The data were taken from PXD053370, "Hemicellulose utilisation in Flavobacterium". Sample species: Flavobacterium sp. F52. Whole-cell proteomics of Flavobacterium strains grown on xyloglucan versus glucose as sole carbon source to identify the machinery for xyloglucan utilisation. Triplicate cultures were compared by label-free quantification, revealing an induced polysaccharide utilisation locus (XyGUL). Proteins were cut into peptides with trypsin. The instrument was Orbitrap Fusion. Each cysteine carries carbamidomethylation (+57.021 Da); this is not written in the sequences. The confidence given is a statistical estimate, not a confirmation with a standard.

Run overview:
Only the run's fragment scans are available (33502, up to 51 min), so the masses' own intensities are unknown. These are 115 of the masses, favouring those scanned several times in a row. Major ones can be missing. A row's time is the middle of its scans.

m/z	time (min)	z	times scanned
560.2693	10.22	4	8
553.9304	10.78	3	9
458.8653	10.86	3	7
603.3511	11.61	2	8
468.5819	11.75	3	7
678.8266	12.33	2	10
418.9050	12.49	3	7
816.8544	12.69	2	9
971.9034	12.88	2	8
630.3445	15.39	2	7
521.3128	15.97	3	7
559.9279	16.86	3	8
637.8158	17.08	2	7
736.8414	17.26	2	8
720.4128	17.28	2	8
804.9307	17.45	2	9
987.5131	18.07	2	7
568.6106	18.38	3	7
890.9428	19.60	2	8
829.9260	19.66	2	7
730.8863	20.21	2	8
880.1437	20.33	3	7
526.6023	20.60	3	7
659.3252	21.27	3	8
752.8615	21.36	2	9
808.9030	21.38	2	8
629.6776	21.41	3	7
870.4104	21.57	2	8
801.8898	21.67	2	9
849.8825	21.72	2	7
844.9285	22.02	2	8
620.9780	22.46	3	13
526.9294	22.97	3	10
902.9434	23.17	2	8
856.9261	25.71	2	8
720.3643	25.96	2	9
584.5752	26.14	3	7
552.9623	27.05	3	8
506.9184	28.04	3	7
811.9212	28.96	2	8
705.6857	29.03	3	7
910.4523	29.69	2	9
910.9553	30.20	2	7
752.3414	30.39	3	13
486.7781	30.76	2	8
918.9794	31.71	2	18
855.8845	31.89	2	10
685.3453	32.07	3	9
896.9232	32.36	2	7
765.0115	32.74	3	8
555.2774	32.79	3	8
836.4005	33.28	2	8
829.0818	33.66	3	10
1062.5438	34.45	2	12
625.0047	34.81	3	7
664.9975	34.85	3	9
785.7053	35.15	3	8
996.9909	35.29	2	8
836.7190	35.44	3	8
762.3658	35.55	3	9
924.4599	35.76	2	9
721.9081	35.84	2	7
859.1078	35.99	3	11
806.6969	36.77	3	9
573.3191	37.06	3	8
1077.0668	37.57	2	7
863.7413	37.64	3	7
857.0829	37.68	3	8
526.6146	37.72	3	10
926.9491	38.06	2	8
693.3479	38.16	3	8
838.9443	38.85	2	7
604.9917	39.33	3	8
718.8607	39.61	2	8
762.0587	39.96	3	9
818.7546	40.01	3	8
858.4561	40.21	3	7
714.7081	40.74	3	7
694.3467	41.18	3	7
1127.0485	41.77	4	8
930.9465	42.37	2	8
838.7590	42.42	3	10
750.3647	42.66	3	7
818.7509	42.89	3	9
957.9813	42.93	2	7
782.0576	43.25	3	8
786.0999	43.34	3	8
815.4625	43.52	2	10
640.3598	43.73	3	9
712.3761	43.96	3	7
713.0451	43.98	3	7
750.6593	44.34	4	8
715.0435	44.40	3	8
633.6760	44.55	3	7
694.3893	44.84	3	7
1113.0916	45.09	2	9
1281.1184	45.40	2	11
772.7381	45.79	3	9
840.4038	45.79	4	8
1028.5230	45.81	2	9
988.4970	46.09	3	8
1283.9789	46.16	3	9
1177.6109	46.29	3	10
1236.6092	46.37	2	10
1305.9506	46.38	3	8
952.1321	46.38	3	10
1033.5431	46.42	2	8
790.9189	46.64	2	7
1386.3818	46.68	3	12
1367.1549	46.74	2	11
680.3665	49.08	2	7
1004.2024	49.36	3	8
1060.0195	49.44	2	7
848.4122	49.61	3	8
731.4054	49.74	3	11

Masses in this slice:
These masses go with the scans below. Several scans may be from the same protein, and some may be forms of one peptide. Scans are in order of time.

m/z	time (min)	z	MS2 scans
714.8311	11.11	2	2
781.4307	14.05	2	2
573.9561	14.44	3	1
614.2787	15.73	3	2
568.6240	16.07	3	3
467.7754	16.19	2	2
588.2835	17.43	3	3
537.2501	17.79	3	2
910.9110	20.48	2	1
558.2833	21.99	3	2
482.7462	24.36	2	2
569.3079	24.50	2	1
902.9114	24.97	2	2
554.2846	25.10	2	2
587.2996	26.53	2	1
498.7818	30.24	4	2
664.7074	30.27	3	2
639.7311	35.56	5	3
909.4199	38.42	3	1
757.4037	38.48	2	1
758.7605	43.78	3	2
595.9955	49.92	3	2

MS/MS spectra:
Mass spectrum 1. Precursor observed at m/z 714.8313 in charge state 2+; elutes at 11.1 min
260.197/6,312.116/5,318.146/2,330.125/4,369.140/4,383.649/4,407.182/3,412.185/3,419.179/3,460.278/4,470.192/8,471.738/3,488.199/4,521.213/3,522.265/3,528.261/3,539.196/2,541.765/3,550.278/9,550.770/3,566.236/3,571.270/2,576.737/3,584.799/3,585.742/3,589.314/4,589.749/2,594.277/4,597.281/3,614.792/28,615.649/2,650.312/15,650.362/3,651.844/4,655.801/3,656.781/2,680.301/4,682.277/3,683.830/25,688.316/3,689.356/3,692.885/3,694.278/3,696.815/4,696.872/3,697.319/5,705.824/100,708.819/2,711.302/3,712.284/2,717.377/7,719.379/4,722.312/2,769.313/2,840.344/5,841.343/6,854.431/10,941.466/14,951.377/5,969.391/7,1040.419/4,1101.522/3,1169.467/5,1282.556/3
Likeliest peptide: EAEGTSHQEAELK
How sure: 99%
Source protein: Acyl-CoA dehydrogenase (SAMN02927916_2748, A0ABY0LTT2, Flavobacterium anhuiense)
What each peak is: y2 (260.197); y4 (460.278); y5 (589.314); y6 (717.377); y7 (854.431); y8 (941.466); y10^2 (550.278); y11^2 (614.792); y12^2 (650.312); b3 (330.125); b5 (488.199); b7 (712.284); b8 (840.344); b9 (969.391); b10 (1040.419); b11 (1169.467); b12 (1282.556); y10-NH3^2 (541.765); b3-H2O (312.116); b4-H2O (369.140); b5-H2O (470.192); b7-H2O (694.278); b9-H2O (951.377); p-H2O^2 (705.824)

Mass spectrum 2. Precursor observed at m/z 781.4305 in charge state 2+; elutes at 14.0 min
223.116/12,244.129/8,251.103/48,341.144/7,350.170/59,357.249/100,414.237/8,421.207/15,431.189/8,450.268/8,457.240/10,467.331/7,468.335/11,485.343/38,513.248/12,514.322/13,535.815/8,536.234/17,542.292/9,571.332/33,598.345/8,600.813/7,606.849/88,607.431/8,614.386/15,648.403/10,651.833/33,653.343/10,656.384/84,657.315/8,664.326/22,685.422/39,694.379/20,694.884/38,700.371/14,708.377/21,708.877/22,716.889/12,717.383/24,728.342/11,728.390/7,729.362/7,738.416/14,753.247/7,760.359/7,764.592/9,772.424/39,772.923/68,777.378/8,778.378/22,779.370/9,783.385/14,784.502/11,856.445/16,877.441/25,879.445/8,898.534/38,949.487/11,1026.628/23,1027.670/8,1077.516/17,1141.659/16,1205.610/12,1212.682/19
Likeliest peptide: SYVADKNVAEKPIK
How sure: 99%
Source protein: Cystathionine beta-synthase (cbs_2, A0AAC9CZC2, Flavobacterium anhuiense)
What each peak is: y3 (357.249); y4 (485.343); y5 (614.386); y6 (685.422); y8 (898.534); y9 (1026.628); y10 (1141.659); y10^2 (571.332); y11 (1212.682); y11^2 (606.849); y12^2 (656.384); b2 (251.103); b3 (350.170); b4 (421.207); b5 (536.234); b6 (664.326); b7 (778.378); b8 (877.441); b10 (1077.516); b11 (1205.610); b12^2 (651.833); b13^2 (708.377); y4-H2O (467.331); b7-H2O (760.359); p-H2O^2 (772.424); p-NH3^2 (772.923); internal-DK (244.129); internal-VADK (414.237); internal-DKNV (457.240); b13^2 M+1 (708.877)

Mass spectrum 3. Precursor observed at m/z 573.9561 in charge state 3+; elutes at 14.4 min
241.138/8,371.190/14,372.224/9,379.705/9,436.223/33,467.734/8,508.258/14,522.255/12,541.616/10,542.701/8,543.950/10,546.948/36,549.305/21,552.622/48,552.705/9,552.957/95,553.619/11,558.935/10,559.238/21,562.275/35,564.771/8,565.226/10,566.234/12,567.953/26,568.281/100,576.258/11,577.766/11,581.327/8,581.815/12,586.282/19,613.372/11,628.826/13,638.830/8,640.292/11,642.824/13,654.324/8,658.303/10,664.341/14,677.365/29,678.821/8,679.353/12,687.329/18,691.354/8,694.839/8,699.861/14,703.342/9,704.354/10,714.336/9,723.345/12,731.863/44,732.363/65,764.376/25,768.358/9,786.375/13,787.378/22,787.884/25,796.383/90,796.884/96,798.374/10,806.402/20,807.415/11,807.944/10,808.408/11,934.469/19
Likeliest peptide: KEGEDKVQEQIAM(ox)AK
How sure: 99%
Source protein: Acyl-CoA dehydrogenase (SAMN02927916_2748, A0ABY0LTT2, Flavobacterium anhuiense)
What each peak is: y4 (436.223); y5 (549.305); y6 (677.365); y7 (806.402); y8 (934.469); y8^2 (467.734); y11^2 (638.830); y13^2 (731.863); y14^2 (796.383); b5 (559.238); b6 (687.329); b9^2 (522.255); b10^2 (586.282); b11^2 (642.824); b14^2 (787.378); y4-CH4SO (372.224); y12-NH3^2 (694.839); y13-CH4SO^2 (699.861); y13-NH3^2 (723.345); b10-NH3^2 (577.766); p-CH4SO^3 (552.622); p-H2O^3 (567.953); p-NH3^3 (568.281); internal-EQI (371.190); p-CH4SO^3 M+1 (552.957); y13^2 M+1 (732.363); b14^2 M+1 (787.884); y14^2 M+1 (796.884)

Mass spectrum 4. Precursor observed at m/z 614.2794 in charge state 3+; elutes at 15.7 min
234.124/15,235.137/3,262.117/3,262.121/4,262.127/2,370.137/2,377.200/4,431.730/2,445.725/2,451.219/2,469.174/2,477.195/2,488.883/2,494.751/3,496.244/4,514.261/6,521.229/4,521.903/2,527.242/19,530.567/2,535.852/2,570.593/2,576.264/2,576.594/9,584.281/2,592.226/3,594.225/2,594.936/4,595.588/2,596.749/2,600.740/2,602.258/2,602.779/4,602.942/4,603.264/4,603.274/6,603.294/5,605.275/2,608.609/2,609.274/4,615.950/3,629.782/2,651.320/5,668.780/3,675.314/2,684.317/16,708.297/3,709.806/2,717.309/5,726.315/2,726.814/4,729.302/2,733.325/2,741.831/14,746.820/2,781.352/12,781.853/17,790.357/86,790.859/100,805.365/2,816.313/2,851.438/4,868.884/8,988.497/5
Likeliest peptide: NFPDYTDHSIHHTEK
How sure: 99%
What each peak is: y3 (377.200); y4 (514.261); y5 (651.320); y7 (851.438); y8 (988.497); y8^2 (494.751); y10^2 (602.779); y11^2 (684.317); y12^2 (741.831); y13^2 (790.357); y13^3 (527.242); y14^3 (576.264); b2 (262.121); y4-H2O (496.244); y11-H2O^2 (675.314); y12-NH3^2 (733.325); y13-H2O^2 (781.352); y13-NH3^2 (781.853); a2 (234.124); p-NH3^3 (608.609); internal-PDYT (477.195); internal-PDYTD (592.226); y13^2 M+1 (790.859)

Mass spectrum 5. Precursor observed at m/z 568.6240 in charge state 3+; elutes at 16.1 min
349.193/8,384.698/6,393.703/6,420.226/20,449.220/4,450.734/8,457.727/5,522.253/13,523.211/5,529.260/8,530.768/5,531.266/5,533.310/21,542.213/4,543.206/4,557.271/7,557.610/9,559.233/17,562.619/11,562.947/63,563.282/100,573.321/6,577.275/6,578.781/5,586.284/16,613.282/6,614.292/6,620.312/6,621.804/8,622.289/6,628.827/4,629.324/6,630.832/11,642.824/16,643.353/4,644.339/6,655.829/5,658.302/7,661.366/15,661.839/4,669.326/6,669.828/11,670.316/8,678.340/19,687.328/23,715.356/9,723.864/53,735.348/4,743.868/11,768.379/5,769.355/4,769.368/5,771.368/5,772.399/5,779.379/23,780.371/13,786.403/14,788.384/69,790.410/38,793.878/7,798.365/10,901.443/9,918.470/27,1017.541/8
Compared with scan 3, this peptide measures about 16.00 Da lighter. The peaks in common include that scan's b5, b6, b9^2, b10^2 and b11^2. Moved by the same mass, divided by the ion's charge: that scan's b14^2 to 779.379, y4 to 420.226, y5 to 533.310, y6 to 661.366, y7 to 790.410.
Likeliest peptide: KEGEDKVQEQIAMAK
How sure: 99%
Source protein: Acyl-CoA dehydrogenase (SAMN02927916_2748, A0ABY0LTT2, Flavobacterium anhuiense)
What each peak is: y3 (349.193); y4 (420.226); y5 (533.310); y6 (661.366); y7 (790.410); y8 (918.470); y9 (1017.541); y10^2 (573.321); y11^2 (630.832); y13^2 (723.864); y14^2 (788.384); b5 (559.233); b6 (687.328); b7 (786.403); b7^2 (393.703); b8^2 (457.727); b9^2 (522.253); b10^2 (586.284); b11^2 (642.824); b12^2 (678.340); b13^2 (743.868); b14^2 (779.379); y6-NH3 (644.339); y7-H2O (772.399); y8-NH3 (901.443); y8-H2O^2 (450.734); y13-NH3^2 (715.356); b5-NH3 (542.213); b6-H2O (669.326); b7-H2O (768.379); b7-NH3 (769.368); b7-H2O^2 (384.698); b8-NH3^2 (449.220); b10-H2O^2 (577.275); b12-NH3^2 (669.828); b13-NH3^2 (735.348); p-H2O^3 (562.619); p-NH3^3 (562.947); p-NH3^3 M+1 (563.282)

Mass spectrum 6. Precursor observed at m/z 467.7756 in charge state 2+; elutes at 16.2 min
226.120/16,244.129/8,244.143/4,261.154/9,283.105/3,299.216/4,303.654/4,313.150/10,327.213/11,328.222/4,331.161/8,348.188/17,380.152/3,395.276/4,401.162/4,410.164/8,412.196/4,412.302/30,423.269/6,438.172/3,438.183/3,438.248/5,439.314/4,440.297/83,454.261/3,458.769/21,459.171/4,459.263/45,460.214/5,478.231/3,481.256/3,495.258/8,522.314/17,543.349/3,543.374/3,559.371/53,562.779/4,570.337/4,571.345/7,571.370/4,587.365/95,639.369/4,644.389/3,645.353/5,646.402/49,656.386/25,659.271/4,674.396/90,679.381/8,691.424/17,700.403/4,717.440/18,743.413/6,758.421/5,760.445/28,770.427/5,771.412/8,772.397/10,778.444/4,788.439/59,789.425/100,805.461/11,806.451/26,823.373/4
Likeliest peptide: RVAIFSNK
How sure: 99%
Source protein: Beta sliding clamp (dnaN, A0A1G5IXQ5, Flavobacterium anhuiense)
What each peak is: y2 (261.154); y3 (348.188); y4 (495.258); y6 (679.381); y7 (778.444); b3 (327.213); b4 (440.297); b5 (587.365); b6 (674.396); b7 (788.439); y2-NH3 (244.129); y3-NH3 (331.161); y4-NH3 (478.231); b4-NH3 (423.269); b5-NH3 (570.337); b6-H2O (656.386); b7-H2O (770.427); b7-NH3 (771.412); a3 (299.216); a4 (412.302); a5 (559.371); a6 (646.402); a7 (760.445); p-H2O^2 (458.769); p-NH3^2 (459.263)

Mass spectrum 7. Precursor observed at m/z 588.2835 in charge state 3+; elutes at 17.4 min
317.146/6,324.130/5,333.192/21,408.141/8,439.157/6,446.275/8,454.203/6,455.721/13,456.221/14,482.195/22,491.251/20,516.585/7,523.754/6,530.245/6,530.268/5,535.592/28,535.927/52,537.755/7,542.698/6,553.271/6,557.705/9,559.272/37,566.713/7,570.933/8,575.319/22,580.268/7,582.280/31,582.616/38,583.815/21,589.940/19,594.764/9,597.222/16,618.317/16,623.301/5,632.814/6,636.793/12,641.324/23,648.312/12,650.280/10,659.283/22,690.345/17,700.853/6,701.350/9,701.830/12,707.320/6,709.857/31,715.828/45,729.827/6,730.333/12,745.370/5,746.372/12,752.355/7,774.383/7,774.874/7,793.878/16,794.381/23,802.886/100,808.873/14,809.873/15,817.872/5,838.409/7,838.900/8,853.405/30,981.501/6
Likeliest peptide: SAGEHN(deam)GKKYDEIWK
How sure: 99%
What each peak is: y2 (333.192); y3 (446.275); y4 (575.319); y5 (690.345); y6 (853.405); y7 (981.501); y7^2 (491.251); y9^2 (583.815); y10^2 (641.324); y11^2 (709.857); y12^2 (774.383); y12^3 (516.585); y13^2 (802.886); y13^3 (535.592); y14^2 (838.409); y14^3 (559.272); b5 (482.195); b6 (597.222); b9^2 (455.721); b11^2 (594.764); b12^2 (659.283); b13^2 (715.828); b14^2 (808.873); y10-NH3^2 (632.814); y11-H2O^2 (700.853); y11-NH3^2 (701.350); y13-H2O^2 (793.878); y13-NH3^2 (794.381); b12-H2O^2 (650.280); b13-NH3^2 (707.320); a5 (454.203); p-H2O^3 (582.280); p-NH3^3 (582.616); internal-GEH (324.130); internal-YDE (408.141); internal-GEHN(deam) (439.157); b9^2 M+1 (456.221); y13^3 M+1 (535.927)

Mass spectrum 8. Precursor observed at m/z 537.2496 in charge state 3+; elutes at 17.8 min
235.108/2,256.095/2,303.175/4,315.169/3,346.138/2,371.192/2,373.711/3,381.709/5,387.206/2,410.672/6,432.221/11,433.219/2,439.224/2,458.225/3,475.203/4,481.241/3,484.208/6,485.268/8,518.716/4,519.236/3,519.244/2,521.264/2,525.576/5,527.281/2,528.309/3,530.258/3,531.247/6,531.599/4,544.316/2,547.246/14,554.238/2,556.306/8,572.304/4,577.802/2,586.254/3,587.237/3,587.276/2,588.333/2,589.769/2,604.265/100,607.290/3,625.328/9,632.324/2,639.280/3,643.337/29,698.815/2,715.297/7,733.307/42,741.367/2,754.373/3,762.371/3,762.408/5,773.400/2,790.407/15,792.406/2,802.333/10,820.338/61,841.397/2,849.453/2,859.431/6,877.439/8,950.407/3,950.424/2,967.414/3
Likeliest peptide: GKEGIASFSEGDEQR
How sure: 99%
Source protein: Acyl-CoA dehydrogenase (SAMN02927916_2748, A0ABY0LTT2, Flavobacterium anhuiense)
What each peak is: y2 (303.175); y3 (432.221); y4 (547.246); y5 (604.265); y6 (733.307); y7 (820.338); y7^2 (410.672); y8 (967.414); y8^2 (484.208); b3 (315.169); b5 (485.268); b6 (556.306); b7 (643.337); b8 (790.407); b9 (877.439); b9^2 (439.224); b12^2 (589.769); y5-H2O (586.254); y5-NH3 (587.237); y6-H2O (715.297); y7-H2O (802.333); y8-H2O^2 (475.203); y9-H2O^2 (518.716); y10-H2O^2 (554.238); y12-H2O^2 (639.280); b7-H2O (625.328); b9-H2O (859.431); a6 (528.309); a8 (762.408); p-H2O^3 (531.247); internal-SF (235.108); internal-EGIA (371.192)

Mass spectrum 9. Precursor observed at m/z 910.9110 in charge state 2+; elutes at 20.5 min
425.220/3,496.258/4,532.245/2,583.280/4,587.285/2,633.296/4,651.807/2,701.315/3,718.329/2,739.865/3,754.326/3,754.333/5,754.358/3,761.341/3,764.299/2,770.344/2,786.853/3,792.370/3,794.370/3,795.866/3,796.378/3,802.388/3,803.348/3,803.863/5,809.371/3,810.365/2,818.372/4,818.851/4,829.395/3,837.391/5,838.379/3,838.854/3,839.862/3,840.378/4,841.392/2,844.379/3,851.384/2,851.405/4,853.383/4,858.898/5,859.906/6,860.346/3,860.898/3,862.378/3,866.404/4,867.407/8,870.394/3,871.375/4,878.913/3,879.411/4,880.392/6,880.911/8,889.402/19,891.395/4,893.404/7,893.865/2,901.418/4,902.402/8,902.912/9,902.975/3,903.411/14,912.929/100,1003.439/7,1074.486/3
Likeliest peptide: LAEM(ox)ATNAYAGESASYR
How sure: 90%
Source protein: Acyl-CoA dehydrogenase (SAMN02927916_2748, A0ABY0LTT2, Flavobacterium anhuiense)
What each peak is: y3 (425.220); y4 (496.258); y5 (583.280); y8 (840.378); y9 (1003.439); y10 (1074.486); y14^2 (754.326); y15^2 (818.851); b5 (532.245); b6 (633.296); b8 (818.372); y15-CH4SO^2 (786.853); p-CH4SO^2 (878.913); p-NH3^2 (902.402); p-CH4SO^2 M+1 (879.411)

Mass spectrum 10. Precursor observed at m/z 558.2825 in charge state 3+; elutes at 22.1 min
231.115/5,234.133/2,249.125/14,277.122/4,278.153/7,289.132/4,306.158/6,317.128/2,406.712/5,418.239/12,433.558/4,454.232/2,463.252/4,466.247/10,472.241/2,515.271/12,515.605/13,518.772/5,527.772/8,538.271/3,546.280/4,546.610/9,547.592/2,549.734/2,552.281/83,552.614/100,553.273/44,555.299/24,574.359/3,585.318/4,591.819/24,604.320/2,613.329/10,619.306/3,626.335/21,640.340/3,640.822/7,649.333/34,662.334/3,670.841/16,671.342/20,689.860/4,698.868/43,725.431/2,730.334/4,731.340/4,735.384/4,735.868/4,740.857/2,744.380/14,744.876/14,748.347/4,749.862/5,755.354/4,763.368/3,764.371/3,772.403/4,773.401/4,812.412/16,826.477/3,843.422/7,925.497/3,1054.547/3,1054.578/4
Likeliest peptide: EFVDKELWAHKDR
How sure: 99%
Source protein: Acyl-CoA dehydrogenase (SAMN02927916_2748, A0ABY0LTT2, Flavobacterium anhuiense)
What each peak is: y3 (418.239); y4 (555.299); y4^2 (278.153); y5 (626.335); y6 (812.412); y6^2 (406.712); y7 (925.497); y7^2 (463.252); y8 (1054.547); y8^2 (527.772); y9^2 (591.819); y10^2 (649.333); y11^2 (698.868); y11^3 (466.247); y12^2 (772.403); y12^3 (515.271); b5 (619.306); b6 (748.347); b12^2 (749.862); y4-NH3 (538.271); y8-H2O^2 (518.772); y10-NH3^2 (640.822); y11-H2O^2 (689.860); b6-H2O (730.334); b7-H2O (843.422); b12-H2O^2 (740.857); a2 (249.125); p-H2O^3 (552.281); p-NH3^3 (552.614); internal-VDKE (472.241); y12^3 M+1 (515.605)

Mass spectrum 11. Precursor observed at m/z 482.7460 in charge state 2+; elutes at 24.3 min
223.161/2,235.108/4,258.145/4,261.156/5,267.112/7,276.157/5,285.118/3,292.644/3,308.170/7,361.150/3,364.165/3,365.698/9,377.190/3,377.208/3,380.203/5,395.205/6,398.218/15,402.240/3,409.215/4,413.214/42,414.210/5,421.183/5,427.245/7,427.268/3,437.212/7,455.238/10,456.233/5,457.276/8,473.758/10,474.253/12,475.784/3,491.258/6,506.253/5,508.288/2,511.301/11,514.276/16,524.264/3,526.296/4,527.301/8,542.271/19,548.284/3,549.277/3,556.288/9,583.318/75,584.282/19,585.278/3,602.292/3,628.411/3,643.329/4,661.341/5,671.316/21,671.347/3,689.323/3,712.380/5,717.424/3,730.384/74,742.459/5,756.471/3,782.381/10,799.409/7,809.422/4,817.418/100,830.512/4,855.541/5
Likeliest peptide: FSFGLHEK
How sure: 99%
What each peak is: y2 (276.157); y3 (413.214); y4 (526.296); y5 (583.318); y6 (730.384); y6^2 (365.698); y7 (817.418); y7^2 (409.215); b2 (235.108); y2-H2O (258.145); y3-H2O (395.205); y4-H2O (508.288); y6-H2O (712.380); y7-H2O (799.409); b3-H2O (364.165); b4-H2O (421.183); internal-GLH (308.170); internal-GLHE (437.212); internal-FGLH (455.238)

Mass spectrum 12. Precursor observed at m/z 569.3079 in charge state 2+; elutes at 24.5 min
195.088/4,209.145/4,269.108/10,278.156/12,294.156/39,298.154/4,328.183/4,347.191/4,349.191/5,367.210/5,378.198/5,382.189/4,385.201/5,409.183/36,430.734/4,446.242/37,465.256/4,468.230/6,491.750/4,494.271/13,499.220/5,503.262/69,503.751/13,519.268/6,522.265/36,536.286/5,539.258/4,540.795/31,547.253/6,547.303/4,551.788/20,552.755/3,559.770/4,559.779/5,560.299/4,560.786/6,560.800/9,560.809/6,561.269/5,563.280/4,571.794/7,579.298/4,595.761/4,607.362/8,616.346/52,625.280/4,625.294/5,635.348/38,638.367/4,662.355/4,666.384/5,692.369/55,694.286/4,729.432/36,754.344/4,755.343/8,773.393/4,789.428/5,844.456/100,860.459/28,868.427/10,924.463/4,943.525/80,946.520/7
Likeliest peptide: GHVDLLGPAMK
How sure: 99%
Source protein: Acyl-CoA dehydrogenase (SAMN02927916_2748, A0ABY0LTT2, Flavobacterium anhuiense)
What each peak is: y2 (278.156); y3 (349.191); y4 (446.242); y5 (503.262); y6 (616.346); y7 (729.432); y8 (844.456); y9 (943.525); y10^2 (540.795); b2 (195.088); b3 (294.156); b4 (409.183); b5 (522.265); b6 (635.348); b7 (692.369); b8 (789.428); b9 (860.459); b9^2 (430.734); a5 (494.271); p-H2O^2 (560.299); p-NH3^2 (560.800); internal-VDL (328.183)

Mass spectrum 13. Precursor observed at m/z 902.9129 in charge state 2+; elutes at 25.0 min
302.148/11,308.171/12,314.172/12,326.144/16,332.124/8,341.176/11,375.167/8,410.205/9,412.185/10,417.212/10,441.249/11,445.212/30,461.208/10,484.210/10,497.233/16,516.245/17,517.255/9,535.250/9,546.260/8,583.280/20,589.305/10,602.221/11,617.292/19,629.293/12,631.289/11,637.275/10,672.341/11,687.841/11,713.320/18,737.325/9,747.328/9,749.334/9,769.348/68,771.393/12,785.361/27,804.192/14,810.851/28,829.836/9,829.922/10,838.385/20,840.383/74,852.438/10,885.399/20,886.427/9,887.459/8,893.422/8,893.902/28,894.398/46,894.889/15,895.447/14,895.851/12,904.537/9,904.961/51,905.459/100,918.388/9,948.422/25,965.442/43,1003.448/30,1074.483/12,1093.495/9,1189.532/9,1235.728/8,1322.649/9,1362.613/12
Against scan 9, this peptide measures about 16.00 Da lighter. Recurring here: that scan's y5, y8, y9 and y10. Moved by the same mass, divided by the ion's charge: that scan's b5 to 516.245, b6 to 617.292, y15^2 to 810.851.
Likeliest peptide: LAEMATNAYAGESASYR
How sure: 99%
Source protein: Acyl-CoA dehydrogenase (SAMN02927916_2748, A0ABY0LTT2, Flavobacterium anhuiense)
What each peak is: y5 (583.280); y7 (769.348); y8 (840.383); y9 (1003.448); y10 (1074.483); y15^2 (810.851); b3 (314.172); b4 (445.212); b5 (516.245); b6 (617.292); b9 (965.442); b11 (1093.495); y8-NH3^2 (412.185); y14-H2O^2 (737.325); b7-H2O (713.320); b9-NH3 (948.422); b14-H2O (1362.613); a6 (589.305); p-H2O^2 (893.902); p-NH3^2 (894.398)

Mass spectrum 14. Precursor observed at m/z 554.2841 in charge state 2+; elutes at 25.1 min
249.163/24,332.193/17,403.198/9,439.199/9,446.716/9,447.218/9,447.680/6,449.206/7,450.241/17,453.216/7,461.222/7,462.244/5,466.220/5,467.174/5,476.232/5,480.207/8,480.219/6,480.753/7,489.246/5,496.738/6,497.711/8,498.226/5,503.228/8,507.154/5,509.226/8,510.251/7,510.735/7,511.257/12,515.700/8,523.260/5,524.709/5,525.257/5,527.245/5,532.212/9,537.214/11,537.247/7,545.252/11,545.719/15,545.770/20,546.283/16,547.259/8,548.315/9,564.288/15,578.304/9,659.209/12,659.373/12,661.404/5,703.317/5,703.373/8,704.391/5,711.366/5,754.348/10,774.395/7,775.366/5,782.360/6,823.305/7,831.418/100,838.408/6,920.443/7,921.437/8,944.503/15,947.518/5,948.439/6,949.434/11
Likeliest peptide: YIGDIVDGQK
How sure: 50%
Runners-up: YLGDIVDGQK (prob. 50%)
Source protein: Phosphoserine phosphatase (NU08_4064, A0A444VTL3, Flavobacterium anhuiense)
What each peak is for the leading candidate: y3 (332.193); y4 (447.218); y5 (546.283); y6 (659.373); y7 (774.395); y8 (831.418); y9 (944.503); b4 (449.206); a2 (249.163); p-NH3^2 (545.770)

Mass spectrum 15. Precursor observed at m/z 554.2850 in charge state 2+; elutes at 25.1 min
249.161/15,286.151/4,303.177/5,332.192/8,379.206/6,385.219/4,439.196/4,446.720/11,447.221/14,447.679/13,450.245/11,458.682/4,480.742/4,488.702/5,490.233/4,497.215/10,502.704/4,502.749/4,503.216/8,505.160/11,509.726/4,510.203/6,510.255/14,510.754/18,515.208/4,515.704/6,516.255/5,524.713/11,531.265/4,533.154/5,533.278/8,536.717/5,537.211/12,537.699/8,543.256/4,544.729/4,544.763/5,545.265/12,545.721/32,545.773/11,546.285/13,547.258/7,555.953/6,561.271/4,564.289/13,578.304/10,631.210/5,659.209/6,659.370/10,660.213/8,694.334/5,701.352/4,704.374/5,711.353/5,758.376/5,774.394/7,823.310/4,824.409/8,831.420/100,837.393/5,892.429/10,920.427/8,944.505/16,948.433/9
Likeliest peptide: YIGDIVDGQK
How sure: 50%
Runners-up: YLGDIVDGQK (prob. 50%)
Source protein: Phosphoserine phosphatase (NU08_4064, A0A444VTL3, Flavobacterium anhuiense)
What each peak is for the leading candidate: y3 (332.192); y4 (447.221); y5 (546.285); y6 (659.370); y7 (774.394); y8 (831.420); y9 (944.505); b7-H2O (758.376); a2 (249.161); p-NH3^2 (545.773)

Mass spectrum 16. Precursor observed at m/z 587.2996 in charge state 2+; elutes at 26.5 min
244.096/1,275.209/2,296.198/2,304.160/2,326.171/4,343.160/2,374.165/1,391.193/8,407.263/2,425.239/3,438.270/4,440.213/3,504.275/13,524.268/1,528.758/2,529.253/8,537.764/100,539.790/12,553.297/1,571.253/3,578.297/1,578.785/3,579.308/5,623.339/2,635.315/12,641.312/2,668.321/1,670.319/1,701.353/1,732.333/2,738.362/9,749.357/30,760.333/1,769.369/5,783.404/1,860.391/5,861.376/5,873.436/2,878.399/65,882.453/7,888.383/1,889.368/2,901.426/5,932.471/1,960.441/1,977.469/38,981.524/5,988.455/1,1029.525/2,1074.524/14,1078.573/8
Likeliest peptide: VPVENMLSER
How sure: 99%
Source protein: Acyl-CoA dehydrogenase (SAMN02927916_2748, A0ABY0LTT2, Flavobacterium anhuiense)
What each peak is: y2 (304.160); y3 (391.193); y4 (504.275); y5 (635.315); y6 (749.357); y7 (878.399); y8 (977.469); y9 (1074.524); y9^2 (537.764); b3 (296.198); b4 (425.239); b6 (670.319); b7 (783.404); y3-NH3 (374.165); y6-NH3 (732.333); y7-H2O (860.391); y7-NH3 (861.376); y8-NH3 (960.441); y9-H2O^2 (528.758); y9-NH3^2 (529.253); p-H2O^2 (578.297); p-NH3^2 (578.785); internal-PVE (326.171); internal-VEN (343.160); internal-PVEN (440.213); internal-PVENM (571.253)

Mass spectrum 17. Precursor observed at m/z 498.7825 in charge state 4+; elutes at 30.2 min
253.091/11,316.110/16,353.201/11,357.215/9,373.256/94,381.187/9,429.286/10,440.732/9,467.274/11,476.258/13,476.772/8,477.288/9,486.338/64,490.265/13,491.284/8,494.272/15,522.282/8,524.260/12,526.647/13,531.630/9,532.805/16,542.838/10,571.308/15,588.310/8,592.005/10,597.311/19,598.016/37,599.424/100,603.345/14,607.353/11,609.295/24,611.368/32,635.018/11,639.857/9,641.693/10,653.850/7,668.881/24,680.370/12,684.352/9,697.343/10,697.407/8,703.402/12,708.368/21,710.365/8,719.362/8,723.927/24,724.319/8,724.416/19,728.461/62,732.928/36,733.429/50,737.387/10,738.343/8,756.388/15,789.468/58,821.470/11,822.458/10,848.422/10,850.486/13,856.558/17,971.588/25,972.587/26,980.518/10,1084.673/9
Likeliest peptide: AEDVIKDHIDKELIVVR
How sure: 99%
Source protein: Cystathionine beta-synthase (cbs_2, A0AAC9CZC2, Flavobacterium anhuiense)
What each peak is: y3 (373.256); y4 (486.338); y5 (599.424); y6 (728.461); y7 (856.558); y8 (971.588); y9 (1084.673); y9^2 (542.838); y10^2 (611.368); y11^2 (668.881); y12^2 (732.928); y13^2 (789.468); y13^3 (526.647); y15^3 (598.016); b3 (316.110); b12^2 (697.343); y8-H2O^2 (477.288); y12-H2O^2 (723.927); y12-NH3^2 (724.416); p-H2O^4 (494.272); internal-DH (253.091); internal-IKD (357.215); internal-KDH (381.187); y12^2 M+1 (733.429); y8 M+1 (972.587)

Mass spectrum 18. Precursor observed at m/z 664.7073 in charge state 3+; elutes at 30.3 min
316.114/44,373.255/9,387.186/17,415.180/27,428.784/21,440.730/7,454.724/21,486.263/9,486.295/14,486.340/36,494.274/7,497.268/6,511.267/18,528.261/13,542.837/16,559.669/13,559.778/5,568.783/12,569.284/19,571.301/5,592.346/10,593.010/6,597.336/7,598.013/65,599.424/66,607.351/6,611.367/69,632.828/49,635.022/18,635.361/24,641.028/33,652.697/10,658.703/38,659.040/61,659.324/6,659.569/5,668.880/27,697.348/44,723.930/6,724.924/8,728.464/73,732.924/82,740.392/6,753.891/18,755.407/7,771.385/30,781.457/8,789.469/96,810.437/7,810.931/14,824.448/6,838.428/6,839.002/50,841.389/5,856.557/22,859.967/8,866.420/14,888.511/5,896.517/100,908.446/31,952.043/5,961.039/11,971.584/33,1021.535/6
Same neutral mass as scan 17, in a different charge state and at about the same time. Recurring here: scan 17's y7, y8, y9^2, y10^2, y11^2, y12^2, y13^2 and y15^3.
Likeliest peptide: AEDVIKDHIDKELIVVR
How sure: 99%
Source protein: Cystathionine beta-synthase (cbs_2, A0AAC9CZC2, Flavobacterium anhuiense)
What each peak is: y3 (373.255); y4 (486.340); y5 (599.424); y6 (728.464); y7 (856.557); y7^2 (428.784); y8 (971.584); y8^2 (486.295); y9^2 (542.837); y10^2 (611.367); y11^2 (668.880); y12^2 (732.924); y13^2 (789.469); y14^2 (839.002); y14^3 (559.669); y15^2 (896.517); y15^3 (598.013); y16^2 (961.039); y16^3 (641.028); b3 (316.114); b4 (415.180); b5 (528.261); b7 (771.385); b8 (908.446); b8^2 (454.724); b9 (1021.535); b9^2 (511.267); b10^2 (568.783); b11^2 (632.828); b12^2 (697.348); b13^2 (753.891); b14^2 (810.437); b15^2 (859.967); b10-H2O^2 (559.778); a4 (387.186); p-H2O^3 (658.703); internal-IKDH (494.274); p-H2O^3 M+1 (659.040); b14^2 M+1 (810.931)

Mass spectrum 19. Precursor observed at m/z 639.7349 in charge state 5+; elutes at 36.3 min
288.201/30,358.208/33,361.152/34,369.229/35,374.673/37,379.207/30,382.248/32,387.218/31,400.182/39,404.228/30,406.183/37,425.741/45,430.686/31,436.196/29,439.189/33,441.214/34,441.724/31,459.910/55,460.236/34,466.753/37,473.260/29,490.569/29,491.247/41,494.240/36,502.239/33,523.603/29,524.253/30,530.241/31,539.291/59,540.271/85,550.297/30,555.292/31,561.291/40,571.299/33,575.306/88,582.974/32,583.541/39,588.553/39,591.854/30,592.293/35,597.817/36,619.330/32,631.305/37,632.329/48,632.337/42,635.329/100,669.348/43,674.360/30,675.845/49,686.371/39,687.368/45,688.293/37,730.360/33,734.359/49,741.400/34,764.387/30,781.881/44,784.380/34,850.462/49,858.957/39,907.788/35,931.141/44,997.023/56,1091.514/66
Likeliest peptide: no reliable match

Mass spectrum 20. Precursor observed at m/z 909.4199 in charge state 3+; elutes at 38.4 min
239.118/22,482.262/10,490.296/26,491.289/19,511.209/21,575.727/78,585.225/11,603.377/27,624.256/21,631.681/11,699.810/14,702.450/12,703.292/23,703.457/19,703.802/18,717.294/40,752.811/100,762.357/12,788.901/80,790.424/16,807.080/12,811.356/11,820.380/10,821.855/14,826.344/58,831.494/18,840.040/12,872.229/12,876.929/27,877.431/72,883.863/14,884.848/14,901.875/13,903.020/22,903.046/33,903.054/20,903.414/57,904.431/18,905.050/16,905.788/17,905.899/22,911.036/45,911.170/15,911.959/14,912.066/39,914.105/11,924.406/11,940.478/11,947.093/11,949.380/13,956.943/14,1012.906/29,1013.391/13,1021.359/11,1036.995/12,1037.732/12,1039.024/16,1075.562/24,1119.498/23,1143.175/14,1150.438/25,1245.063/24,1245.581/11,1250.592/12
Likeliest peptide: THSSGDHGNQEPWAFDEEVITITR
How sure: 99%
What each peak is: y4 (490.296); y5 (603.377); y6 (702.450); y7 (831.494); y9 (1075.562); y13^2 (788.901); b2 (239.118); b6 (585.225); b10^2 (511.209); b11 (1150.438); b11^2 (575.727); b12^2 (624.256); b13^2 (717.294); b14^2 (752.811); b15^2 (826.344); b16^2 (883.863); b18^2 (1012.906); p-H2O^3 (903.414)

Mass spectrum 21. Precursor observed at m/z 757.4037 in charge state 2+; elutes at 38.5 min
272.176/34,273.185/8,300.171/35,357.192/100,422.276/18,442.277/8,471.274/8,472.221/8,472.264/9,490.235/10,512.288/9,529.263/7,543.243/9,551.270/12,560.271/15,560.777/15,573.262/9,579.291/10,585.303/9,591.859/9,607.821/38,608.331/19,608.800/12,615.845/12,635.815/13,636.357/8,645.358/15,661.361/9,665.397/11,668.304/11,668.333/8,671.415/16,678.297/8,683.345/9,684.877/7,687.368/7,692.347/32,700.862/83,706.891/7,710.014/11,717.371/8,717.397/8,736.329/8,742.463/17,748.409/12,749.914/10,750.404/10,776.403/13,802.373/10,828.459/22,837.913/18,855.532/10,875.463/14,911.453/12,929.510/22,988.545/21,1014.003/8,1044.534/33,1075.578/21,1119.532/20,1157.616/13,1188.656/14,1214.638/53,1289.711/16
Likeliest peptide: IWGIDTYGSVFKK
How sure: 99%
Source protein: Cystathionine beta-synthase (cbs_2, A0AAC9CZC2, Flavobacterium anhuiense)
What each peak is: y3 (422.276); y6 (665.397); y7 (828.459); y8 (929.510); y9 (1044.534); y10 (1157.616); y11 (1214.638); y11^2 (607.821); y12^2 (700.862); b2 (300.171); b3 (357.192); b5 (585.303); y12-NH3^2 (692.347); b6-H2O (668.333); a2 (272.176); internal-WGID (472.221)

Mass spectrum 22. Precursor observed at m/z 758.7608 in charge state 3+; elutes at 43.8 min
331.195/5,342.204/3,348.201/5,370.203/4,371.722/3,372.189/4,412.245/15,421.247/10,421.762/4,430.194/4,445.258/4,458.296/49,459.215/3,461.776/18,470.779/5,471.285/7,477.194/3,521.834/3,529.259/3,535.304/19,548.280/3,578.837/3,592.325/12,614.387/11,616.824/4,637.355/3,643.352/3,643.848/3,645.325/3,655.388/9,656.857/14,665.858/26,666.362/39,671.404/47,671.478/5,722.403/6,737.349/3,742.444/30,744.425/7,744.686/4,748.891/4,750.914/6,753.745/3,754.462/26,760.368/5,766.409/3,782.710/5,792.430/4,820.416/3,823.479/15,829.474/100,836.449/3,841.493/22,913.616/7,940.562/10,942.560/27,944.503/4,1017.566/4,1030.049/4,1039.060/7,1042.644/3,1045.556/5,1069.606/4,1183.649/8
Likeliest peptide: VVSILDKFDVLTNSISEGLPK
How sure: 45%
Runners-up: LLQELADLRRENSAITYLR (prob. 5%); other (prob. 50%)
What each peak is for the leading candidate: y9 (944.503); y10 (1045.556); b9 (1017.566); b14^2 (766.409); y19-NH3^2 (1030.049)
Probably co-isolated: HPLPPLVSVENFISAGGVPTLK (3+), giving b3 (348.201); b4 (445.258); y4 (458.296); y6 (614.387); b6 (655.388); y7 (671.404); y8 (742.444); b7 (754.462); y9 (829.474); b8 (841.493); b9 (940.562); y10 (942.560); b10 (1069.606); b11 (1183.649)

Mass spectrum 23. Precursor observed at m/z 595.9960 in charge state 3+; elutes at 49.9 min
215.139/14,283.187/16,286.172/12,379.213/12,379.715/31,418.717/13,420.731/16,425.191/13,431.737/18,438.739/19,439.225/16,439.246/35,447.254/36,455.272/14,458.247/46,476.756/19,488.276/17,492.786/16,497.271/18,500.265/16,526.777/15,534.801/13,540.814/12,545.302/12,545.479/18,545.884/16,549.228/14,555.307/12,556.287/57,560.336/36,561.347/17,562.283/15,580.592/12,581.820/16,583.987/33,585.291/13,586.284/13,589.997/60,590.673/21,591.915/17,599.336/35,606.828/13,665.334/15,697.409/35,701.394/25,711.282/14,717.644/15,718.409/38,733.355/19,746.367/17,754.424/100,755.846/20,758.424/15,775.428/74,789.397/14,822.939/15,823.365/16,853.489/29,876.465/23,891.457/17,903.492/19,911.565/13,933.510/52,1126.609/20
Likeliest peptide: ITHFVVGVGTGGTISGVGK
How sure: 99%
Source protein: Cystathionine beta-synthase (cbs_2, A0AAC9CZC2, Flavobacterium anhuiense)
What each peak is: y5 (447.254); y6 (560.336); y8 (718.409); y9 (775.428); y10 (876.465); y10^2 (438.739); y11 (933.510); y13^2 (545.302); b2 (215.139); b6 (697.409); b7 (754.424); b8 (853.489); b11^2 (534.801); y3-NH3 (286.172); y8-NH3 (701.394); y9-H2O^2 (379.213); y11-H2O^2 (458.247); b10-H2O^2 (497.271); p-H2O^3 (589.997)

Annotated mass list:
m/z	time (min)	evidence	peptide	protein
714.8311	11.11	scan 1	EAEGTSHQEAELK	Acyl-CoA dehydrogenase (A0ABY0LTT2)
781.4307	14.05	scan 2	SYVADKNVAEKPIK	Cystathionine beta-synthase (A0AAC9CZC2)
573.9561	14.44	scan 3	KEGEDKVQEQIAM(ox)AK	Acyl-CoA dehydrogenase (A0ABY0LTT2)
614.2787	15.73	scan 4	NFPDYTDHSIHHTEK	-
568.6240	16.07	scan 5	KEGEDKVQEQIAMAK	Acyl-CoA dehydrogenase (A0ABY0LTT2)
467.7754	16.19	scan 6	RVAIFSNK	dnaN
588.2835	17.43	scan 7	SAGEHN(deam)GKKYDEIWK	-
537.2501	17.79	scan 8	GKEGIASFSEGDEQR	Acyl-CoA dehydrogenase (A0ABY0LTT2)
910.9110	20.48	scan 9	LAEM(ox)ATNAYAGESASYR	Acyl-CoA dehydrogenase (A0ABY0LTT2)
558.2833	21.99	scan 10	EFVDKELWAHKDR	Acyl-CoA dehydrogenase (A0ABY0LTT2)
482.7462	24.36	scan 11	FSFGLHEK	-
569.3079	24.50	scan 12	GHVDLLGPAMK	Acyl-CoA dehydrogenase (A0ABY0LTT2)
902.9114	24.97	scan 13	LAEMATNAYAGESASYR	Acyl-CoA dehydrogenase (A0ABY0LTT2)
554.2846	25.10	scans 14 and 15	YIGDIVDGQK (I or L uncertain)	Phosphoserine phosphatase (A0A444VTL3)
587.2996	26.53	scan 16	VPVENMLSER	Acyl-CoA dehydrogenase (A0ABY0LTT2)
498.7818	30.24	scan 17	AEDVIKDHIDKELIVVR	Cystathionine beta-synthase (A0AAC9CZC2)
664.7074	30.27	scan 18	AEDVIKDHIDKELIVVR	Cystathionine beta-synthase (A0AAC9CZC2)
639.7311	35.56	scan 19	unlabelled	-
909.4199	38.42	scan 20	THSSGDHGNQEPWAFDEEVITITR	-
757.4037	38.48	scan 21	IWGIDTYGSVFKK	Cystathionine beta-synthase (A0AAC9CZC2)
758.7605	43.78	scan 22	VVSILDKFDVLTNSISEGLPK (only a guess)	-
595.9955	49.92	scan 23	ITHFVVGVGTGGTISGVGK	Cystathionine beta-synthase (A0AAC9CZC2)

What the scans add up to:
- Scans 1, 3, 5, 8, 9, 10, 12, 13 and 16: 7 peptides of Acyl-CoA dehydrogenase (SAMN02927916_2748, A0ABY0LTT2, Flavobacterium anhuiense). These scans cover residues 44-56, 246-255, 312-328, 341-353, 430-440, 522-536 and 550-564 of its 601 residues.
- Scans 2, 17, 18, 21 and 23: 4 peptides of Cystathionine beta-synthase (cbs_2, A0AAC9CZC2, Flavobacterium anhuiense). These scans cover residues 173-191, 202-214, 332-348 and 388-401 of its 453 residues.